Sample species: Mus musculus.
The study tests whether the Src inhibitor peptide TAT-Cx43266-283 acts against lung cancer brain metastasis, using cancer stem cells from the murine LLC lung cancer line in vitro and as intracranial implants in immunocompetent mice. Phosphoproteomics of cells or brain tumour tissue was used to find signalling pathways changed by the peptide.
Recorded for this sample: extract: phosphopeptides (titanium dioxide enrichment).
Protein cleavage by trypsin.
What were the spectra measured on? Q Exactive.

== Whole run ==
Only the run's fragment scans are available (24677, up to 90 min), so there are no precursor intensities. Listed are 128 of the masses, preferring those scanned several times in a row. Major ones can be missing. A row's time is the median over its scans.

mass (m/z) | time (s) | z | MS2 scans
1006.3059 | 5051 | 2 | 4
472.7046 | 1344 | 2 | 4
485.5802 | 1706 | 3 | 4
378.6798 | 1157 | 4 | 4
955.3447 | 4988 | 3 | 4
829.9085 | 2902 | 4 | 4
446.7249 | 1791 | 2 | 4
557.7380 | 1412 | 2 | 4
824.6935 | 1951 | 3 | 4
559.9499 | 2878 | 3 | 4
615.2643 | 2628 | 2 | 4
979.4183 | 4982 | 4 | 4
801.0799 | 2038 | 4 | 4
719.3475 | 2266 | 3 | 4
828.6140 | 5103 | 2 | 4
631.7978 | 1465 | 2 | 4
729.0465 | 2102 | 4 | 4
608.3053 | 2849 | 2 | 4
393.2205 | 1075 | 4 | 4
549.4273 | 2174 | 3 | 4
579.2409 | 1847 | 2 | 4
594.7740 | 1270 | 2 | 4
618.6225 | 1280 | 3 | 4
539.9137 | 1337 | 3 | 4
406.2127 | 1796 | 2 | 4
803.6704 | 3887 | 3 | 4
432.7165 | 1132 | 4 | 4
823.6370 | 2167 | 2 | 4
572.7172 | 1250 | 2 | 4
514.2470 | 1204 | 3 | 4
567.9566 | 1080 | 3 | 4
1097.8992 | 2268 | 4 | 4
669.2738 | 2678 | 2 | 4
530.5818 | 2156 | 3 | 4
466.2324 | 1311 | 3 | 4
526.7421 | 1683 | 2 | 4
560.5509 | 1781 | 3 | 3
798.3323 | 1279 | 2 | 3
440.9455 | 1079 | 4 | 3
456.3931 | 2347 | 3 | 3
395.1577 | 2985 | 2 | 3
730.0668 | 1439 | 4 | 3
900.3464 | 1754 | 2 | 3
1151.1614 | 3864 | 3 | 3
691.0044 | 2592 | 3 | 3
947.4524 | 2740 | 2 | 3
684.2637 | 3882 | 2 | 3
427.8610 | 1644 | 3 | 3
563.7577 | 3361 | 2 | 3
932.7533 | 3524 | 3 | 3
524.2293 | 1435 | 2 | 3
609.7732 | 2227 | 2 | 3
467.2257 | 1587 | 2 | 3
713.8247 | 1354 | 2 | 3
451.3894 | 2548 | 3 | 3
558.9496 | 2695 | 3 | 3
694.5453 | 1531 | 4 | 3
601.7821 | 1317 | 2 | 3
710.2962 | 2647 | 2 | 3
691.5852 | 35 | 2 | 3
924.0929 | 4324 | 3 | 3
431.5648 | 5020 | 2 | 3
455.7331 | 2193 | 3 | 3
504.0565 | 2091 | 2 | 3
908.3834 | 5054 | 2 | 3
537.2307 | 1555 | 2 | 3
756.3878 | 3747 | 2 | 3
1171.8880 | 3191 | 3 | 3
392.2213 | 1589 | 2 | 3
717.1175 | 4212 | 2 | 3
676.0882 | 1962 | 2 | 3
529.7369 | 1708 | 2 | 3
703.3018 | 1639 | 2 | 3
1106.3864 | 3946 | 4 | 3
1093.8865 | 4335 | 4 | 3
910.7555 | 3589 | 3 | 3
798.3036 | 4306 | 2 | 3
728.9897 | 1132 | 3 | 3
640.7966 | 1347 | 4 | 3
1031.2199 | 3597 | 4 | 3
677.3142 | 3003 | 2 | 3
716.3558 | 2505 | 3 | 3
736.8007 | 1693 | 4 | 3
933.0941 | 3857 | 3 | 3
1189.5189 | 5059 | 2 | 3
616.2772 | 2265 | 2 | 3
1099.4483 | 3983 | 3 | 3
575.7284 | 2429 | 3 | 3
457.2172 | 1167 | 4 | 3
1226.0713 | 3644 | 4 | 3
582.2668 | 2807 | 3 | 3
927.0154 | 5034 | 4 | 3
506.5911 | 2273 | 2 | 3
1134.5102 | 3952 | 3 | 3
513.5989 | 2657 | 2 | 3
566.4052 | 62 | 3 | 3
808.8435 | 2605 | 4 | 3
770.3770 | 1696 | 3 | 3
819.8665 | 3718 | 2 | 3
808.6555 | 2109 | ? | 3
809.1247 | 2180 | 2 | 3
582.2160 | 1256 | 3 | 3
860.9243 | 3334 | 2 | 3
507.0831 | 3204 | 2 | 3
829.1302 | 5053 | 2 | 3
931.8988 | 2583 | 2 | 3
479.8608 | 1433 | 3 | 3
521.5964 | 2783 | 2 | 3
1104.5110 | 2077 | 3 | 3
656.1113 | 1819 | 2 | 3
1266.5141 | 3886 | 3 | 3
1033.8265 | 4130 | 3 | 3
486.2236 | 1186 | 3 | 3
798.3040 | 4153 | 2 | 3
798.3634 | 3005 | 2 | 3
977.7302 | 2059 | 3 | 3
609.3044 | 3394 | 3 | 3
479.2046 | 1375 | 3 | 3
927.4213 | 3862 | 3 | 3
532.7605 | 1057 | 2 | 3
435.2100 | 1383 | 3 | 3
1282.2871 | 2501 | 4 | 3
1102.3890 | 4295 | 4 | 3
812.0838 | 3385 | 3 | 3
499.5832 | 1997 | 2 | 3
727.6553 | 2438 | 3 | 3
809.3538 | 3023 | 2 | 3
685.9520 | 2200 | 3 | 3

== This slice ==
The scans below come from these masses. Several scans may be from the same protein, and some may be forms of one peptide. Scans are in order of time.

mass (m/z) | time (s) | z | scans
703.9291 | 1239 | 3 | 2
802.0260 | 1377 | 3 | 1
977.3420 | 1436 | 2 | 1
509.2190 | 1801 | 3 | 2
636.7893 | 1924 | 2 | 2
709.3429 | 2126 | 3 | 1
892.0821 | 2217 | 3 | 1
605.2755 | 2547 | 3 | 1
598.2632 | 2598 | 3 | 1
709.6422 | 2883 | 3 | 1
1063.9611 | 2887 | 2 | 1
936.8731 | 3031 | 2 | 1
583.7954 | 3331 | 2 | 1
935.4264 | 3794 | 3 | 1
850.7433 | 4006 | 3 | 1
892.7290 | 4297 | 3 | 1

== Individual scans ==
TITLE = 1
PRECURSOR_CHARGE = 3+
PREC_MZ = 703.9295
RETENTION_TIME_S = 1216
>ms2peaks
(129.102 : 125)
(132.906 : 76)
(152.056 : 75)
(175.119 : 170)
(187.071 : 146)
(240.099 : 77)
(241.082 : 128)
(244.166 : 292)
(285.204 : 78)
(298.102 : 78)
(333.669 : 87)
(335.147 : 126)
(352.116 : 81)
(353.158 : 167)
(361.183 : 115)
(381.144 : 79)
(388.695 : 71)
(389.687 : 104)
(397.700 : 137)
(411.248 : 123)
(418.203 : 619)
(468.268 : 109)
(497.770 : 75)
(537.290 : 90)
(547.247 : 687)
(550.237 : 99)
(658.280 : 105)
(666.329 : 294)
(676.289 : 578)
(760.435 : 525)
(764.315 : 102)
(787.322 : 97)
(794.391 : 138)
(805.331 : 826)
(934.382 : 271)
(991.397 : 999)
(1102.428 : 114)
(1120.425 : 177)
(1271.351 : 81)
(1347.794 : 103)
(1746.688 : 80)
Shortlist:
1. RKGS(+79.97)GS(+79.97)EQEGEEEEGGER: very high
From: RNA polymerase-associated protein CTR9 homolog (Ctr9, Q62018)
Marked peaks: 175.12 y1; 187.07 internal EG; 285.20 b2; 361.18 y3; 411.25 b4-H3PO4; 418.20 y4; 468.27 b5-H3PO4; 547.25 y5; 658.28 y6-H2O; 676.29 y6; 764.32 b7-H3PO4; 787.32 y7-H2O; 805.33 y7; 934.38 y8; 991.40 y9; 1102.43 y10-H2O

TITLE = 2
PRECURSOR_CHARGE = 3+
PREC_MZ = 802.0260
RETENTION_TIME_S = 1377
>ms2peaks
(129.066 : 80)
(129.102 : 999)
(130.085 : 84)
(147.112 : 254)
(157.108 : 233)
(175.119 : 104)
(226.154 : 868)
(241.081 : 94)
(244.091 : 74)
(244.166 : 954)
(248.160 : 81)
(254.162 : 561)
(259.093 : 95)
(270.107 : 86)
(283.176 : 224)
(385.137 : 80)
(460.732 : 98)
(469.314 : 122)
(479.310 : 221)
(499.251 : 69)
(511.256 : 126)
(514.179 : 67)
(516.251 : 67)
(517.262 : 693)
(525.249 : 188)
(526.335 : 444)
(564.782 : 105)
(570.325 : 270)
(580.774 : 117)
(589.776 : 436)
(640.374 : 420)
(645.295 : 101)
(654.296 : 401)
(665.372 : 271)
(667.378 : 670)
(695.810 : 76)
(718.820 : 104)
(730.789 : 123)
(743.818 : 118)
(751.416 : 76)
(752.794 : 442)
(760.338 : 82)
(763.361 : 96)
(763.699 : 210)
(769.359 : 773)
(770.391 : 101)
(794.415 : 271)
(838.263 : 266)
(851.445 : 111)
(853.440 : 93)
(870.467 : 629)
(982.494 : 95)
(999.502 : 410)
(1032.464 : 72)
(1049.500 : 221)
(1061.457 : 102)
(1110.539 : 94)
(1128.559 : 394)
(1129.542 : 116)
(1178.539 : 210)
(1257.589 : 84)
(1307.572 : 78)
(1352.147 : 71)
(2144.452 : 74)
Shortlist:
1. RPPKGEEGS(+79.97)EEEETENGPKPK: very high
From: RNA polymerase-associated protein CTR9 homolog (Ctr9, Q62018)
Marked peaks: 129.10 y1-H2O; 130.09 y1-NH3; 147.11 y1; 226.15 y2-H2O; 241.08 internal EE-H2O; 244.09 internal EN; 244.17 y2; 254.16 b2; 259.09 internal EE; 283.18 internal PKG; 460.73 b9-H3PO4^2; 469.31 y4; 479.31 b4; 525.25 b10-H3PO4^2; 526.34 y5; 564.78 y10^2; 589.78 b11-H3PO4^2; 640.37 y6; 654.30 b12-H3PO4^2; 665.37 b6; 718.82 b13-H3PO4^2; 751.42 y7-H2O; 769.36 parent-H3PO4^3; 794.42 b7; 851.45 b8; 853.44 y8-NH3; 870.47 y8; 982.49 y9-NH3; 999.50 y9; 1049.50 b10-H3PO4; 1110.54 y10-H2O; 1128.56 y10; 1178.54 b11-H3PO4; 1257.59 y11; 1307.57 b12-H3PO4

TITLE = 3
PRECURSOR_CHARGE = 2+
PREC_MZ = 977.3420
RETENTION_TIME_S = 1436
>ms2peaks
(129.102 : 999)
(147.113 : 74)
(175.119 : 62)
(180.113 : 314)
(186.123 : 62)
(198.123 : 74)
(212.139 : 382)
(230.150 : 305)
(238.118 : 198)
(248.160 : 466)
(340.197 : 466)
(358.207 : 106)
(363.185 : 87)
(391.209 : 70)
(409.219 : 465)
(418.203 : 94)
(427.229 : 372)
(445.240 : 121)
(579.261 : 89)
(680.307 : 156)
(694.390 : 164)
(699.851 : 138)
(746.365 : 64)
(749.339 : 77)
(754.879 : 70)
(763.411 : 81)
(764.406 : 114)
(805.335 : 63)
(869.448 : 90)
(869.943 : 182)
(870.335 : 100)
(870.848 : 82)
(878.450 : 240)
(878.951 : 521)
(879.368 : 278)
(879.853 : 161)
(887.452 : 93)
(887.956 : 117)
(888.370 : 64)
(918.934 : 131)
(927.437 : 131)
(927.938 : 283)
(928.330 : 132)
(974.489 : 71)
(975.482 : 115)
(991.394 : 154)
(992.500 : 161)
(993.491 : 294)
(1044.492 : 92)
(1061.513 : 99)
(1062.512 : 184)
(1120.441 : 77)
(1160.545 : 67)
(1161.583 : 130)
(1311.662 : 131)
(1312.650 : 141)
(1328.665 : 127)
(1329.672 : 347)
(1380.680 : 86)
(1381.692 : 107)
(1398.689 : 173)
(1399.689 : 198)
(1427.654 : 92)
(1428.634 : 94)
Relative to scan 1, this peptide measures about 156.10 Da lighter. Recurring here: scan 1's y1, y4, y7 and y9.
Shortlist:
1. KGS(+79.97)GS(+79.97)EQEGEEEEGGER: high
From: RNA polymerase-associated protein CTR9 homolog (Ctr9, Q62018)
Marked peaks: 175.12 y1; 186.12 b2; 418.20 y4; 805.34 y7; 991.39 y9; 1120.44 y10

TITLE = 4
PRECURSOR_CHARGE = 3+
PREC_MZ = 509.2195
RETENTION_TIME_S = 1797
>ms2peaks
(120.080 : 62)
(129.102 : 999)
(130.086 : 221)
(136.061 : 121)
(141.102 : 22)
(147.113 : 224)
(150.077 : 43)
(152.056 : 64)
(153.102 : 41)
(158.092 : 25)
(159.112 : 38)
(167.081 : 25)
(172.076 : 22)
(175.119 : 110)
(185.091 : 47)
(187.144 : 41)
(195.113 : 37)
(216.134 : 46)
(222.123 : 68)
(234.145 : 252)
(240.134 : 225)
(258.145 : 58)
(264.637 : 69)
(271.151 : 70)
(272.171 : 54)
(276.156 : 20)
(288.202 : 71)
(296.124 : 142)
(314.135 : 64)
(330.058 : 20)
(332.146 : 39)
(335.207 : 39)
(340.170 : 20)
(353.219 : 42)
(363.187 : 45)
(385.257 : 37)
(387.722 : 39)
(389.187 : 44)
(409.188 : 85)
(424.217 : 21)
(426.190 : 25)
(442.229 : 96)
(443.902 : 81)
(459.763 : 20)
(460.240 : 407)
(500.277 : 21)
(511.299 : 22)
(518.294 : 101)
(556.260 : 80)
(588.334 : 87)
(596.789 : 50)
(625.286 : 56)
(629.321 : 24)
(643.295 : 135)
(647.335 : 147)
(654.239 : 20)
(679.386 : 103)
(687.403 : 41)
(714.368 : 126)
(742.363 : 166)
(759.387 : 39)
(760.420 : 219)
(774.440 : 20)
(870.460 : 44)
Shortlist:
1. RNS(+79.97)S(+79.97)FSVKPSEK: very high
From: DENN domain containing 4A (Dennd4a, E9Q8V6)
Marked peaks: 120.08 imm F; 129.10 y1-H2O; 130.09 y1-NH3; 147.11 y1; 258.15 y2-H2O; 271.15 b2; 276.16 y2; 296.12 internal PSE-H2O; 314.14 internal PSE; 340.17 b3-H3PO4; 363.19 y3; 387.72 y7^2; 442.23 y4-H2O; 460.24 y4; 588.33 y5; 654.24 b5-H3PO4; 687.40 y6; 774.44 y7

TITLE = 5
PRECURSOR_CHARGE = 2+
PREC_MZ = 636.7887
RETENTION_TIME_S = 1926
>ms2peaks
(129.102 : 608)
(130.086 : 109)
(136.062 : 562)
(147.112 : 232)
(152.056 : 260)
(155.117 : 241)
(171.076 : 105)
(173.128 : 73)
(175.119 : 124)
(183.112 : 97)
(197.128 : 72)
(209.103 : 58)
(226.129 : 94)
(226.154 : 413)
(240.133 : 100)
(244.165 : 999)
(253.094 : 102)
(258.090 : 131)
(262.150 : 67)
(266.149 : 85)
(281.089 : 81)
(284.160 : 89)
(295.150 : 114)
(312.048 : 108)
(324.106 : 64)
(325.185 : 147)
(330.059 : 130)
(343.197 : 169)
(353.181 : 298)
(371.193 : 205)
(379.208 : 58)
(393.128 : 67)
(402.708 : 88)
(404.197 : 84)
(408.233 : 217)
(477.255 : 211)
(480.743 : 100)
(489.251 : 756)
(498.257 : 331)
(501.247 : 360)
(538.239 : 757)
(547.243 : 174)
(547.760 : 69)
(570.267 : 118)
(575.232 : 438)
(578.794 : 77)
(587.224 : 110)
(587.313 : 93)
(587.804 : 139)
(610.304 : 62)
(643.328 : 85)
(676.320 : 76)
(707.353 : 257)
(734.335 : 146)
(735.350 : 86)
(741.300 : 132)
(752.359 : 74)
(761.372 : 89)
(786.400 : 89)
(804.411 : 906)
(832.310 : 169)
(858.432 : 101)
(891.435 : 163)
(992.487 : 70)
Shortlist:
1. S(+79.97)ITSPPSTSSTK: very high
From: Nuclear factor 1 X-type (Nfix, P70257)
Marked peaks: 129.10 y1-H2O; 130.09 y1-NH3; 147.11 y1; 183.11 b2-H3PO4; 253.09 a2; 281.09 b2; 284.16 b3-H3PO4; 371.19 b4-H3PO4; 402.71 y8^2; 587.80 parent-H3PO4^2; 610.30 y6; 707.35 y7; 786.40 y8-H2O; 804.41 y8; 891.44 y9; 992.49 y10

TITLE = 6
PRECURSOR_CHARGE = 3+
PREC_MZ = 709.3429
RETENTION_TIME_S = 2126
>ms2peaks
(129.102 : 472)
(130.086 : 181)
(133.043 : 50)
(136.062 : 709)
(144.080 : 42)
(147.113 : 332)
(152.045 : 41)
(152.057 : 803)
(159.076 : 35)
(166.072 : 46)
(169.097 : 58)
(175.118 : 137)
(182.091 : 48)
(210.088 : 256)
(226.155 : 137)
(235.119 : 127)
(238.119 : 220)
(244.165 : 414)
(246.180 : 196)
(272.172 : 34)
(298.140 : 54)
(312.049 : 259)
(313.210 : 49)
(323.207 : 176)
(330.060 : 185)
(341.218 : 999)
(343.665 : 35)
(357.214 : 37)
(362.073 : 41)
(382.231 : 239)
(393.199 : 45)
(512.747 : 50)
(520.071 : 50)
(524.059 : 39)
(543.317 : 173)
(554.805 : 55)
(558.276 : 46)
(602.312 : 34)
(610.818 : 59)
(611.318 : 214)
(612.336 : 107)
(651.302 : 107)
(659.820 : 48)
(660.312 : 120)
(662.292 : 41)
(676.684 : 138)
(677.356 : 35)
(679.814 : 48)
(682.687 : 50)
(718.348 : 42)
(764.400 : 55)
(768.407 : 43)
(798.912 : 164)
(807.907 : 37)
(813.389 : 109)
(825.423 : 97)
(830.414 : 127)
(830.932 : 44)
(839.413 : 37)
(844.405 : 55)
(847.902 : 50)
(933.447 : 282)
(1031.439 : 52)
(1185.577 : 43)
Shortlist:
1. RRS(+79.97)PHVQTMQGPLGC(+57.02)PPK: high
2. RRSPHVQT(+79.97)MQGPLGC(+57.02)PPK: very low
Too few site-determining ions to place the modification firmly.
From: Plectin (Plec, Q9QXS1)
Marked peaks (best match): 129.10 y1-H2O; 130.09 y1-NH3; 133.04 imm C(cam); 147.11 y1; 226.16 y2-H2O; 244.17 y2; 313.21 b2; 323.21 y3-H2O; 341.22 y3; 382.23 b3-H3PO4; 512.75 b8-H2O^2; 558.28 y5; 602.31 b10-H3PO4^2; 651.30 b10^2; 676.68 parent-H3PO4^3; 679.81 b11^2; 764.40 b14-H3PO4^2; 768.41 y7; 813.39 b6; 825.42 y8; 1185.58 y11

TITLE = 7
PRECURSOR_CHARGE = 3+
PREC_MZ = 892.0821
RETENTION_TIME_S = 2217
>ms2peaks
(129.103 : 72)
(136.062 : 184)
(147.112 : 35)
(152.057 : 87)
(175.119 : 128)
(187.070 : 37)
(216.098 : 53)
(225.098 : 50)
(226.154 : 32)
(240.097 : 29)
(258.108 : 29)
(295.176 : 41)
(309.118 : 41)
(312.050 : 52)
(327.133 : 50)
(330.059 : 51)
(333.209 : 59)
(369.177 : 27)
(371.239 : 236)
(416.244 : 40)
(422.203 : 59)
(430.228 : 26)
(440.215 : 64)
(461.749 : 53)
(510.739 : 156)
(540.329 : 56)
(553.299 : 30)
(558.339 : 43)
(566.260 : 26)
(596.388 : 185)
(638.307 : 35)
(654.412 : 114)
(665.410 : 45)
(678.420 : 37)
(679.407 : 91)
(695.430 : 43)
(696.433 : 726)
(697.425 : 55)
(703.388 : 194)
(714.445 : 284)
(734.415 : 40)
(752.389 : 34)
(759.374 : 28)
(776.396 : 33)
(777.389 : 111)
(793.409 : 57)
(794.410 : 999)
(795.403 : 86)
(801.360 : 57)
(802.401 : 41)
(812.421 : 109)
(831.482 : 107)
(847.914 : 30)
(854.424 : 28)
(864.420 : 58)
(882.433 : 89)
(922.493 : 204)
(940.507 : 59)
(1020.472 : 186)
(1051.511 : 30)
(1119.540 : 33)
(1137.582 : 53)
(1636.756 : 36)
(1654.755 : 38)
Shortlist:
1. EGASLLSHSPGTSSQSQPC(+57.02)S(+79.97)PKPVR: high
From: mRNA (2'-O-methyladenosine-N(6)-)-methyltransferase (Pcif1, P59114)
Marked peaks: 175.12 y1; 187.07 b2; 216.10 internal GAS; 240.10 b3-H2O; 258.11 b3; 327.13 b4-H2O; 333.21 y6-H3PO4^2; 371.24 y3; 440.22 b5-H2O; 461.75 y8-H3PO4^2; 510.74 y8^2; 553.30 b6-H2O; 566.26 y9-NH3^2; 596.39 y5; 665.41 y6-H3PO4; 777.39 b8-H2O; 795.40 b8; 847.91 y16-H3PO4^2; 864.42 b9-H2O; 882.43 b9; 922.49 y8-H3PO4; 1020.47 y8; 1119.54 b12-H2O; 1137.58 y10-H3PO4; 1636.76 b17-H2O; 1654.76 b17

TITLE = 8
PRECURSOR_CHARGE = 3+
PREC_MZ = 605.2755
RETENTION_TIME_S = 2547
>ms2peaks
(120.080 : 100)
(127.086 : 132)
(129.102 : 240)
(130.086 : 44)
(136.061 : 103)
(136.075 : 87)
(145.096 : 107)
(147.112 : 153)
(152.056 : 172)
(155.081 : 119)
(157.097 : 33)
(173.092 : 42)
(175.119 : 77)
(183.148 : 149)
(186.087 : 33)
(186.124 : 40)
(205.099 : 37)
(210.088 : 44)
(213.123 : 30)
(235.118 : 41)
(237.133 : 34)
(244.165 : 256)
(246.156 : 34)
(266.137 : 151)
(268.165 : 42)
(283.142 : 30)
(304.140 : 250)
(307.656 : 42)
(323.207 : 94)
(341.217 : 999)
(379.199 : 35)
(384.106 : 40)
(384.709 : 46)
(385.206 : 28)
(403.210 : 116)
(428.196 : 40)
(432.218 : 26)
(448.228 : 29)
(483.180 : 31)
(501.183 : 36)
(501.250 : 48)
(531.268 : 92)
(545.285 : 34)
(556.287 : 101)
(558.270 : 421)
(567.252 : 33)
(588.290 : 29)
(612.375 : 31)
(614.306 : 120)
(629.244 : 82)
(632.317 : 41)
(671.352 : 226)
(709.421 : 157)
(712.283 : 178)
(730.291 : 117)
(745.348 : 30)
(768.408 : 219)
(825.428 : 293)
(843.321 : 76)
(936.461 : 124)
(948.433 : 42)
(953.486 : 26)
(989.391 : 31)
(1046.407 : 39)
Against scan 6, this peptide measures about 312.20 Da lighter. Recurring here: scan 6's y1, y2, y3, y5, y7 and y8. Shifted by that mass: scan 6's b6 to 501.18 (b4 here).
Shortlist:
1. S(+79.97)PHVQTMQGPLGC(+57.02)PPK: very high
From: Plectin (Plec, Q9QXS1)
Marked peaks: 127.09 internal GP-CO; 129.10 y1-H2O; 130.09 y1-NH3; 147.11 y1; 155.08 internal GP; 186.09 internal QG; 235.12 internal PH; 237.13 internal HV; 244.17 y2; 266.14 b5-H3PO4^2; 268.17 internal GPL; 283.14 internal QGP; 304.14 b3-H3PO4; 323.21 y3-H2O; 341.22 y3; 384.11 b3-H2O; 384.71 y7^2; 403.21 b4-H3PO4; 428.20 internal PLGC(+57.02); 501.18 b4; 501.25 y4; 531.27 b5-H3PO4; 558.27 y5; 629.24 b5; 632.32 b6-H3PO4; 671.35 y6; 712.28 b6-H2O; 730.29 b6; 768.41 y7; 825.43 y8; 843.32 b7-H2O; 936.46 y9-NH3; 948.43 b9-H3PO4; 953.49 y9; 989.39 b8; 1046.41 b9

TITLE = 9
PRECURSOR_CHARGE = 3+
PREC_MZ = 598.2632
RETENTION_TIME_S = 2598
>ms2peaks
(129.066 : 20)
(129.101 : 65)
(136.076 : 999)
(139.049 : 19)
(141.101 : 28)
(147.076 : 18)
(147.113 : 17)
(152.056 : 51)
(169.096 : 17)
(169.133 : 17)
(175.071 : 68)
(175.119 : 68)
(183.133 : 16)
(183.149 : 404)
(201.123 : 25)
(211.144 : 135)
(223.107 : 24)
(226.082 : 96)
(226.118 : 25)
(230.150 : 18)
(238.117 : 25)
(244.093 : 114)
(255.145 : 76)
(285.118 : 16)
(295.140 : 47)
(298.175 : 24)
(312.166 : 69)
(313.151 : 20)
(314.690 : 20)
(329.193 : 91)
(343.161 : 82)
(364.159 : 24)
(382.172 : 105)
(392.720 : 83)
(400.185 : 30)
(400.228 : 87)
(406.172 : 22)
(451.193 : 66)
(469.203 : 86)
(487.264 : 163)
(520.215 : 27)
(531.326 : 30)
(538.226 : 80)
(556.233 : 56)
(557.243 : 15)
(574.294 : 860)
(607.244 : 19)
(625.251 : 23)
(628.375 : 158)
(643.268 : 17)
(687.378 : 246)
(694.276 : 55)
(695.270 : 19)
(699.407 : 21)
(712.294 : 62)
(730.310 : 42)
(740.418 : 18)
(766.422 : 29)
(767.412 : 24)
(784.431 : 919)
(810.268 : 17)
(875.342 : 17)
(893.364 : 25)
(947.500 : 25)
Shortlist:
1. SSS(+79.97)VGSSSSYPISSAGPR: very low
2. SSSVGSS(+79.97)SSYPISSAGPR: very low
3. SSSVGSSS(+79.97)SYPISSAGPR: very low
4. SSSVGS(+79.97)SSSYPISSAGPR: very low
Too few site-determining ions to place the modification firmly.
From: Plectin (Plec, Q9QXS1)
Marked peaks (best match): 129.07 internal AG; 136.08 imm Y; 147.08 a2; 175.07 b2; 175.12 y1; 183.15 internal PI-CO; 201.12 internal IS; 211.14 internal PI; 226.12 internal AGP; 244.09 b3-H3PO4; 255.15 y2-NH3; 298.18 internal PIS; 312.17 y3-NH3; 313.15 internal SAGP; 329.19 y3; 343.16 b4-H3PO4; 392.72 y8^2; 400.19 b5-H3PO4; 400.23 y4; 487.26 y5; 574.29 y6; 687.38 y7; 766.42 y8-H2O; 767.41 y8-NH3; 784.43 y8; 947.50 y9

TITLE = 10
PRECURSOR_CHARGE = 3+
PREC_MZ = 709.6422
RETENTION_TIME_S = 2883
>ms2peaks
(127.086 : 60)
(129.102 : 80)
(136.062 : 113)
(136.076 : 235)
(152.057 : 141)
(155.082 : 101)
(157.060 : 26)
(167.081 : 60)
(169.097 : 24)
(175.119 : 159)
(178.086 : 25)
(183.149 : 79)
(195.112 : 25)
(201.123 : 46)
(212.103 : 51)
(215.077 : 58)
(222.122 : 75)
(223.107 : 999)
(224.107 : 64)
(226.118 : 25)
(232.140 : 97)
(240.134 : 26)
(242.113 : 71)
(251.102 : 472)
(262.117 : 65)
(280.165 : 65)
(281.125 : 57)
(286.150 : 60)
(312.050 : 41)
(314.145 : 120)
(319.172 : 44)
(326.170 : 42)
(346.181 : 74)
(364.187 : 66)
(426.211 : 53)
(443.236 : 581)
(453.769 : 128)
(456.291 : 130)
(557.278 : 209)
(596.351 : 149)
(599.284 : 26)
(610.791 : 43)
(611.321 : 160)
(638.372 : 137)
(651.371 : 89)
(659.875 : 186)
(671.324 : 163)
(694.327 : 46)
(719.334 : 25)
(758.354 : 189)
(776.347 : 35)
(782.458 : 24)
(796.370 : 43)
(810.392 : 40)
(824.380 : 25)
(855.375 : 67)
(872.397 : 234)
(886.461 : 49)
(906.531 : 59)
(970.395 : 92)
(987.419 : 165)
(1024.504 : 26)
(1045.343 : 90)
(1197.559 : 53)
Shortlist:
1. SYLGPGSTS(+79.97)PLDNSNNPNGR: moderate
2. SYLGPGS(+79.97)TSPLDNSNNPNGR: very low
3. SYLGPGST(+79.97)SPLDNSNNPNGR: very low
Too few site-determining ions to place the modification firmly.
From: Sodium-dependent neutral amino acid transporter SLC6A17 (Slc6a17, Q8BJI1)
Marked peaks (best match): 127.09 internal GP-CO; 136.08 imm Y; 155.08 internal GP; 175.12 y1; 212.10 internal NP; 222.12 y4^2; 223.11 a2; 232.14 y2; 242.11 internal PGS; 251.10 b2; 326.17 internal PLD; 346.18 y3; 364.19 b3; 426.21 y4-NH3; 443.24 y4; 557.28 y5; 599.28 y11^2; 671.32 y6; 758.35 y7; 855.38 y8-NH3; 872.40 y8; 970.40 y9-NH3; 987.42 y9; 1197.56 y11

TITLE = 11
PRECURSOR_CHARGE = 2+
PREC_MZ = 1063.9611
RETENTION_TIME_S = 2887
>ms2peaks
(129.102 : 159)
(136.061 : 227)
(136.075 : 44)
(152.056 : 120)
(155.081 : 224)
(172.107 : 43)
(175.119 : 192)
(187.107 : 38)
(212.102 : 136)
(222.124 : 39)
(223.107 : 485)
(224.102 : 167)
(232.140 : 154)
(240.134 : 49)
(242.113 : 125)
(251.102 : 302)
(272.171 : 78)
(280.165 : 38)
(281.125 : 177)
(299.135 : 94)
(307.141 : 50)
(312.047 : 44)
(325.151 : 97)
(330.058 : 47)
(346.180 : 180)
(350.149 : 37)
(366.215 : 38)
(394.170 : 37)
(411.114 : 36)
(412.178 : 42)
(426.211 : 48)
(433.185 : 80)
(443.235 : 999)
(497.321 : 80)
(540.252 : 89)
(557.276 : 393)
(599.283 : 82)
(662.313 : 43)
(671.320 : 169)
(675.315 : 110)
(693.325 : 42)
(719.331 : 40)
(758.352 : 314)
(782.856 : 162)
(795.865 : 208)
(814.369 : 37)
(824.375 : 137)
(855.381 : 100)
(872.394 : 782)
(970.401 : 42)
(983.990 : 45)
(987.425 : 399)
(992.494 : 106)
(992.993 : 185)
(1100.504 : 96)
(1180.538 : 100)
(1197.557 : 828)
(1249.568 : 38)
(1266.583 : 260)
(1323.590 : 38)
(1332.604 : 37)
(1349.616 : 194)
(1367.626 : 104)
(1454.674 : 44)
Shortlist:
1. SYLGPGSTS(+79.97)PLDNSNNPNGR: very high
From: Sodium-dependent neutral amino acid transporter SLC6A17 (Slc6a17, Q8BJI1)
Marked peaks: 136.08 imm Y; 155.08 internal GP; 175.12 y1; 212.10 internal NP; 223.11 a2; 224.10 internal PGS-H2O; 232.14 y2; 242.11 internal PGS; 251.10 b2; 299.14 internal GPGS; 346.18 y3; 426.21 y4-NH3; 443.24 y4; 540.25 y5-NH3; 557.28 y5; 599.28 y11^2; 662.31 b7; 671.32 y6; 758.35 y7; 872.39 y8; 970.40 y9-NH3; 987.43 y9; 1100.50 y10; 1180.54 y11-NH3; 1197.56 y11; 1266.58 y12-H3PO4; 1367.63 y13-H3PO4

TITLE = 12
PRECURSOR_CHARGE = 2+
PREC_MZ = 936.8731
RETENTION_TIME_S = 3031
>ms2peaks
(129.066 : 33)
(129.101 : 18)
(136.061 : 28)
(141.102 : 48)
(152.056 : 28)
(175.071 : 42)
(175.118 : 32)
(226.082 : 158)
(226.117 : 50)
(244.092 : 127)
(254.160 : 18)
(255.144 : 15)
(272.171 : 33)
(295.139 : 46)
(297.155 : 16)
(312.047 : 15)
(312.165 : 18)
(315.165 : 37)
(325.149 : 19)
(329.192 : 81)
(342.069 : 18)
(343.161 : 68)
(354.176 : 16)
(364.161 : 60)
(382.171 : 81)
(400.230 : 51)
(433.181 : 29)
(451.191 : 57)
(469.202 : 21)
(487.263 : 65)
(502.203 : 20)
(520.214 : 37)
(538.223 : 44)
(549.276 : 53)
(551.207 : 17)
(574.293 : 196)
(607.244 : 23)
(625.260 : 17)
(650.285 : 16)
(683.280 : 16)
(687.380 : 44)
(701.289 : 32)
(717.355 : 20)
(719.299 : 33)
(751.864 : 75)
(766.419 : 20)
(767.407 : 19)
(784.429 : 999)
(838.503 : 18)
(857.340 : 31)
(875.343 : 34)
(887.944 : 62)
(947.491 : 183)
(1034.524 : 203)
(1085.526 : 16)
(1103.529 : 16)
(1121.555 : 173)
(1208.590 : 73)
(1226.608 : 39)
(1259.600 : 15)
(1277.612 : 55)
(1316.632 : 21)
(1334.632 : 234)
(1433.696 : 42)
Shortlist:
1. SSS(+79.97)VGS(+79.97)SSSYPISSAGPR: high
2. SS(+79.97)SVGS(+79.97)SSSYPISSAGPR: very low
Too few site-determining ions to place the modification firmly.
From: Plectin (Plec, Q9QXS1)
Marked peaks (best match): 129.07 internal AG; 175.07 b2; 175.12 y1; 226.12 internal AGP; 244.09 b3-H3PO4; 254.16 y2-H2O; 255.14 y2-NH3; 272.17 y2; 312.17 y3-NH3; 329.19 y3; 342.07 b3; 343.16 b4-H3PO4; 400.23 y4; 487.26 y5; 574.29 y6; 687.38 y7; 717.36 y15-H3PO4^2; 766.42 y8-H2O; 767.41 y8-NH3; 784.43 y8; 947.49 y9; 1034.52 y10; 1121.56 y11; 1208.59 y12; 1277.61 y13-H3PO4; 1334.63 y14-H3PO4; 1433.70 y15-H3PO4

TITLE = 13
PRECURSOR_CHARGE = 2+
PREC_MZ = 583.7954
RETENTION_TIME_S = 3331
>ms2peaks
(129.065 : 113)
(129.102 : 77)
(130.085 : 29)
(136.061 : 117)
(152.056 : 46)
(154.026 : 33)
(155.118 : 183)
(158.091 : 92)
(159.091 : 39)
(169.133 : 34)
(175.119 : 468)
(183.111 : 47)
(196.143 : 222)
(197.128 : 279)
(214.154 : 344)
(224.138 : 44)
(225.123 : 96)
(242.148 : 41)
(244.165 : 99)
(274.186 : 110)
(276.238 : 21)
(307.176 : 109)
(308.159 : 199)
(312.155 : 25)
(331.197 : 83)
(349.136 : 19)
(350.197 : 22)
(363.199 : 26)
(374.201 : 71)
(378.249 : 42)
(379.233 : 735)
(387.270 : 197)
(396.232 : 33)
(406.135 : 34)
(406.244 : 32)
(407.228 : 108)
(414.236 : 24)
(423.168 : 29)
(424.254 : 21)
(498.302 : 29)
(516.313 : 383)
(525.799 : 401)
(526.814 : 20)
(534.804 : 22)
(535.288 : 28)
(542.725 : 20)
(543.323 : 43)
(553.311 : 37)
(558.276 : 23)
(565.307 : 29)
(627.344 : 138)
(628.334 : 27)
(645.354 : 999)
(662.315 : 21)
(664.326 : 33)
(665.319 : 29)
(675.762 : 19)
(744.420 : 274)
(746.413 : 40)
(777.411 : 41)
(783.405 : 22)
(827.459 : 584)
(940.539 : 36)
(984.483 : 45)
Shortlist:
1. QIT(+79.97)VEELVR: very high
From: Plectin (Plec, Q9QXS1)
Marked peaks: 158.09 y1-NH3; 175.12 y1; 214.15 a2; 224.14 b2-H2O; 225.12 b2-NH3; 242.15 b2; 274.19 y2; 387.27 y3; 406.14 b3-NH3; 414.24 y7-H3PO4^2; 423.17 b3; 424.25 b4-H3PO4; 498.30 y4-H2O; 516.31 y4; 534.80 parent-H3PO4^2; 627.34 y5-H2O; 628.33 y5-NH3; 645.35 y5; 744.42 y6; 827.46 y7-H3PO4; 940.54 y8-H3PO4

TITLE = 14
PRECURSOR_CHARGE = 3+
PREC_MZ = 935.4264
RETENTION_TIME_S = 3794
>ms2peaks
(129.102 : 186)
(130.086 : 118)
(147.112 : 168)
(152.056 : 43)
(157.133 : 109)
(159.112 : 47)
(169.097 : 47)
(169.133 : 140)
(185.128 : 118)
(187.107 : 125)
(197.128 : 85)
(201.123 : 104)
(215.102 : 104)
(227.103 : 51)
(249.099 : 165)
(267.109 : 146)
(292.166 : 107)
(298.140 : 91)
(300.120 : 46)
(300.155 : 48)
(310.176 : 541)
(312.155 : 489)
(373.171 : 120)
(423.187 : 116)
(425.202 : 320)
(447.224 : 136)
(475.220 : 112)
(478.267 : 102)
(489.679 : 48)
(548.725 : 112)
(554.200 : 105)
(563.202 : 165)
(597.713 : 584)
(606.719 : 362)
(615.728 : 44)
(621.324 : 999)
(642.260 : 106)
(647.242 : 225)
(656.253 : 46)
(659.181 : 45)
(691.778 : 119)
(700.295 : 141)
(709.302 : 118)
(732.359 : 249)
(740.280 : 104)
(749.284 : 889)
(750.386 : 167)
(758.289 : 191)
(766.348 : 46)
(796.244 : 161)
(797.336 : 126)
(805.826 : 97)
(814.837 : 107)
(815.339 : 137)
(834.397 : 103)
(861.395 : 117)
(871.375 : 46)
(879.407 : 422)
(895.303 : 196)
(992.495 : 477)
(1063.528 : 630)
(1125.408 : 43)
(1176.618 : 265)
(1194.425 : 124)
Shortlist:
1. EHS(+79.97)NEHVTESVADLLALEEPVDYK: very high
From: Sodium-dependent neutral amino acid transporter SLC6A17 (Slc6a17, Q8BJI1)
Marked peaks: 129.10 y1-H2O; 130.09 y1-NH3; 147.11 y1; 157.13 internal LA-CO; 159.11 internal SV-CO; 169.10 internal SV-H2O; 169.13 internal PV-CO; 185.13 internal LA; 187.11 internal SV; 197.13 internal PV; 201.12 internal VT; 215.10 internal VD; 227.10 internal EP; 249.10 b2-H2O; 267.11 b2; 292.17 y2-H2O; 300.16 internal ADL; 310.18 y2; 312.16 internal PVD; 373.17 internal SVAD; 425.20 y3; 475.22 internal PVDY; 563.20 b9-H2O^2; 606.72 b10-H2O^2; 615.73 b10^2; 621.32 y5; 656.25 b11-H2O^2; 659.18 b5-H2O; 691.78 b12-H2O^2; 709.30 b13-H3PO4^2; 732.36 y6-H2O; 749.28 b13-H2O^2; 758.29 b13^2; 796.24 b6-H2O; 805.83 b14-H2O^2; 814.84 b14^2; 815.34 b7-H3PO4; 861.40 y7-H2O; 871.38 b15^2; 879.41 y7; 895.30 b7-H2O; 992.50 y8; 1063.53 y9; 1125.41 b9-H2O; 1176.62 y10

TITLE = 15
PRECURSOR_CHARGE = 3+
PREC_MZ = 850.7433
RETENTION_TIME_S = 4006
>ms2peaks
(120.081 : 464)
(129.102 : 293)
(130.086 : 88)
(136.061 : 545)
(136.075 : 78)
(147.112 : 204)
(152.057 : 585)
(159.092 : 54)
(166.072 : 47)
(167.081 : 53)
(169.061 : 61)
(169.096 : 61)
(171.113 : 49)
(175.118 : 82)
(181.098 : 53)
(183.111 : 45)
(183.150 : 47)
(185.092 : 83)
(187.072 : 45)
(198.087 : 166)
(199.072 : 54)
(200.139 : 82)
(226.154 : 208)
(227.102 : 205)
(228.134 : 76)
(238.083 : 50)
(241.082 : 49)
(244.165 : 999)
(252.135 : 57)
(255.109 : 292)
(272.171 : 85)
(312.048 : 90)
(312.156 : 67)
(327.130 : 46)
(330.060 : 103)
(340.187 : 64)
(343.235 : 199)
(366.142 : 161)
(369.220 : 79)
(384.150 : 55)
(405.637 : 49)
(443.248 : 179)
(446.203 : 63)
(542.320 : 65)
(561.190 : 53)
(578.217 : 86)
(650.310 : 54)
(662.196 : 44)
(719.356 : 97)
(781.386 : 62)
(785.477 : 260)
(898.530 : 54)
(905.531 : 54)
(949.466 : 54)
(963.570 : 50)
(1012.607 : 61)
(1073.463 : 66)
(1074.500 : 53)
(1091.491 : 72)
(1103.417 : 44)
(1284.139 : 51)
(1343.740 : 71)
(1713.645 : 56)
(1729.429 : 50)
Shortlist:
1. EGSQETLAHSS(+79.97)PSFNLDTLLVPK: low
2. EGSQETLAHS(+79.97)SPSFNLDTLLVPK: very low
3. EGS(+79.97)QETLAHSSPSFNLDTLLVPK: very low
4. EGSQETLAHSSPS(+79.97)FNLDTLLVPK: very low
Too few site-determining ions to place the modification firmly.
From: DENN domain containing 4A (Dennd4a, E9Q8V6)
Marked peaks (best match): 120.08 imm F; 129.10 y1-H2O; 130.09 y1-NH3; 147.11 y1; 169.06 b2-H2O; 187.07 b2; 226.15 y2-H2O; 244.17 y2; 343.24 y3; 384.15 b4-H2O; 443.25 internal LDTL; 446.20 internal PSFN; 785.48 y7; 1012.61 y9; 1343.74 y12

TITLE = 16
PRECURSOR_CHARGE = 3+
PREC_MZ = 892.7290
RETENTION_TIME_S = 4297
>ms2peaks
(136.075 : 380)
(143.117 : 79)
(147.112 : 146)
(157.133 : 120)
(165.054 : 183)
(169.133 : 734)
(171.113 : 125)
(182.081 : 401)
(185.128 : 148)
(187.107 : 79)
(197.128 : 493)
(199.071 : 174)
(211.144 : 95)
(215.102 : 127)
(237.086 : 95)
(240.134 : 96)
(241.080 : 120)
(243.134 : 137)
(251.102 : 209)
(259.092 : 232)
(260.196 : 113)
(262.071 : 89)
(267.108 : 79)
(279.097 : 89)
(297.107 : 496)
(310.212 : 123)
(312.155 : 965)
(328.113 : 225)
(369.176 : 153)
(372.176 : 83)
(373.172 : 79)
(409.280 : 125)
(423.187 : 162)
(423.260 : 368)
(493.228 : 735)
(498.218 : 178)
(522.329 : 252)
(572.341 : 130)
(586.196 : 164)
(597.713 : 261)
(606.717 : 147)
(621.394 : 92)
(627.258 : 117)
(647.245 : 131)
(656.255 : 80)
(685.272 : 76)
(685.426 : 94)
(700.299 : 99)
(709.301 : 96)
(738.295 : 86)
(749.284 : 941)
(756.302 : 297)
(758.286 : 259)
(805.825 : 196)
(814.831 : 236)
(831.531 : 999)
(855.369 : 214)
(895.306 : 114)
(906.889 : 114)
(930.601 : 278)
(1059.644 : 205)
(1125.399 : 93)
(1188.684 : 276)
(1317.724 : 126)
Against scan 14, the neutral mass is about 128.09 Da lighter. Shared peaks include scan 14's b2, b13^2 and b14^2. Moved by the same mass: that scan's y2 to 182.08 (y1 here), y3 to 297.11 (y2 here), y5 to 493.23 (y4 here).
Shortlist:
1. EHS(+79.97)NEHVTESVADLLALEEPVDY: high
From: Sodium-dependent neutral amino acid transporter SLC6A17 (Slc6a17, Q8BJI1)
Marked peaks: 136.08 imm Y; 182.08 y1; 267.11 b2; 279.10 y2-H2O; 297.11 y2; 312.16 internal PVD; 372.18 internal LEE; 373.17 internal SVAD; 493.23 y4; 606.72 b10-H2O^2; 656.26 b11-H2O^2; 709.30 b13-H3PO4^2; 749.28 b13-H2O^2; 758.29 b13^2; 805.83 b14-H2O^2; 814.83 b14^2; 895.31 b7-H2O; 906.89 b16^2; 1125.40 b9-H2O

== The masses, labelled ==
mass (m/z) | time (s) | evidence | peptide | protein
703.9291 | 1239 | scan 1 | RKGS(+79.97)GS(+79.97)EQEGEEEEGGER | Ctr9
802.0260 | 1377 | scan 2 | RPPKGEEGS(+79.97)EEEETENGPKPK | Ctr9
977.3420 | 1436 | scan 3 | KGS(+79.97)GS(+79.97)EQEGEEEEGGER | Ctr9
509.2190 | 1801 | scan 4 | RNS(+79.97)S(+79.97)FSVKPSEK | Dennd4a
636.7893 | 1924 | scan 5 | S(+79.97)ITSPPSTSSTK | Nfix
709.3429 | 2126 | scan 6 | RRS(+79.97)PHVQTMQGPLGC(+57.02)PPK (site uncertain) | Plec
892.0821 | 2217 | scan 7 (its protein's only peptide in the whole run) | EGASLLSHSPGTSSQSQPC(+57.02)S(+79.97)PKPVR | Pcif1 (rests on one peptide)
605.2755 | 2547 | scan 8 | S(+79.97)PHVQTMQGPLGC(+57.02)PPK | Plec
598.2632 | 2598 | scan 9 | SSS(+79.97)VGSSSSYPISSAGPR (site uncertain) | Plec
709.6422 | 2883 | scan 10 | SYLGPGSTS(+79.97)PLDNSNNPNGR (site uncertain) | Slc6a17
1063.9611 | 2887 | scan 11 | SYLGPGSTS(+79.97)PLDNSNNPNGR | Slc6a17
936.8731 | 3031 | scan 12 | SSS(+79.97)VGS(+79.97)SSSYPISSAGPR (site uncertain) | Plec
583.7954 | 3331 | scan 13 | QIT(+79.97)VEELVR | Plec
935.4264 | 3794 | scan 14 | EHS(+79.97)NEHVTESVADLLALEEPVDYK | Slc6a17
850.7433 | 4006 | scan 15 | EGSQETLAHSS(+79.97)PSFNLDTLLVPK (site uncertain) | Dennd4a
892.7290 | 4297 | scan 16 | EHS(+79.97)NEHVTESVADLLALEEPVDY | Slc6a17

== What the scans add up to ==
- Scans 1, 2 and 3: 3 peptides of RNA polymerase-associated protein CTR9 homolog (Ctr9, Q62018). These scans cover residues 938-955 and 962-982 of its 1173 residues.
- Scans 4 and 15: 2 peptides of DENN domain containing 4A (Dennd4a, E9Q8V6). These scans cover residues 1149-1160 and 1294-1316 of its 1869 residues.
- Scans 6, 8, 9, 12 and 13: 4 peptides of Plectin (Plec, Q9QXS1). These scans cover residues 112-129, 4035-4043 and 4391-4408 of its 4691 residues.
- Scans 10, 11, 14 and 16: 3 peptides of Sodium-dependent neutral amino acid transporter SLC6A17 (Slc6a17, Q8BJI1). These scans cover residues 11-34 and 693-712 of its 727 residues.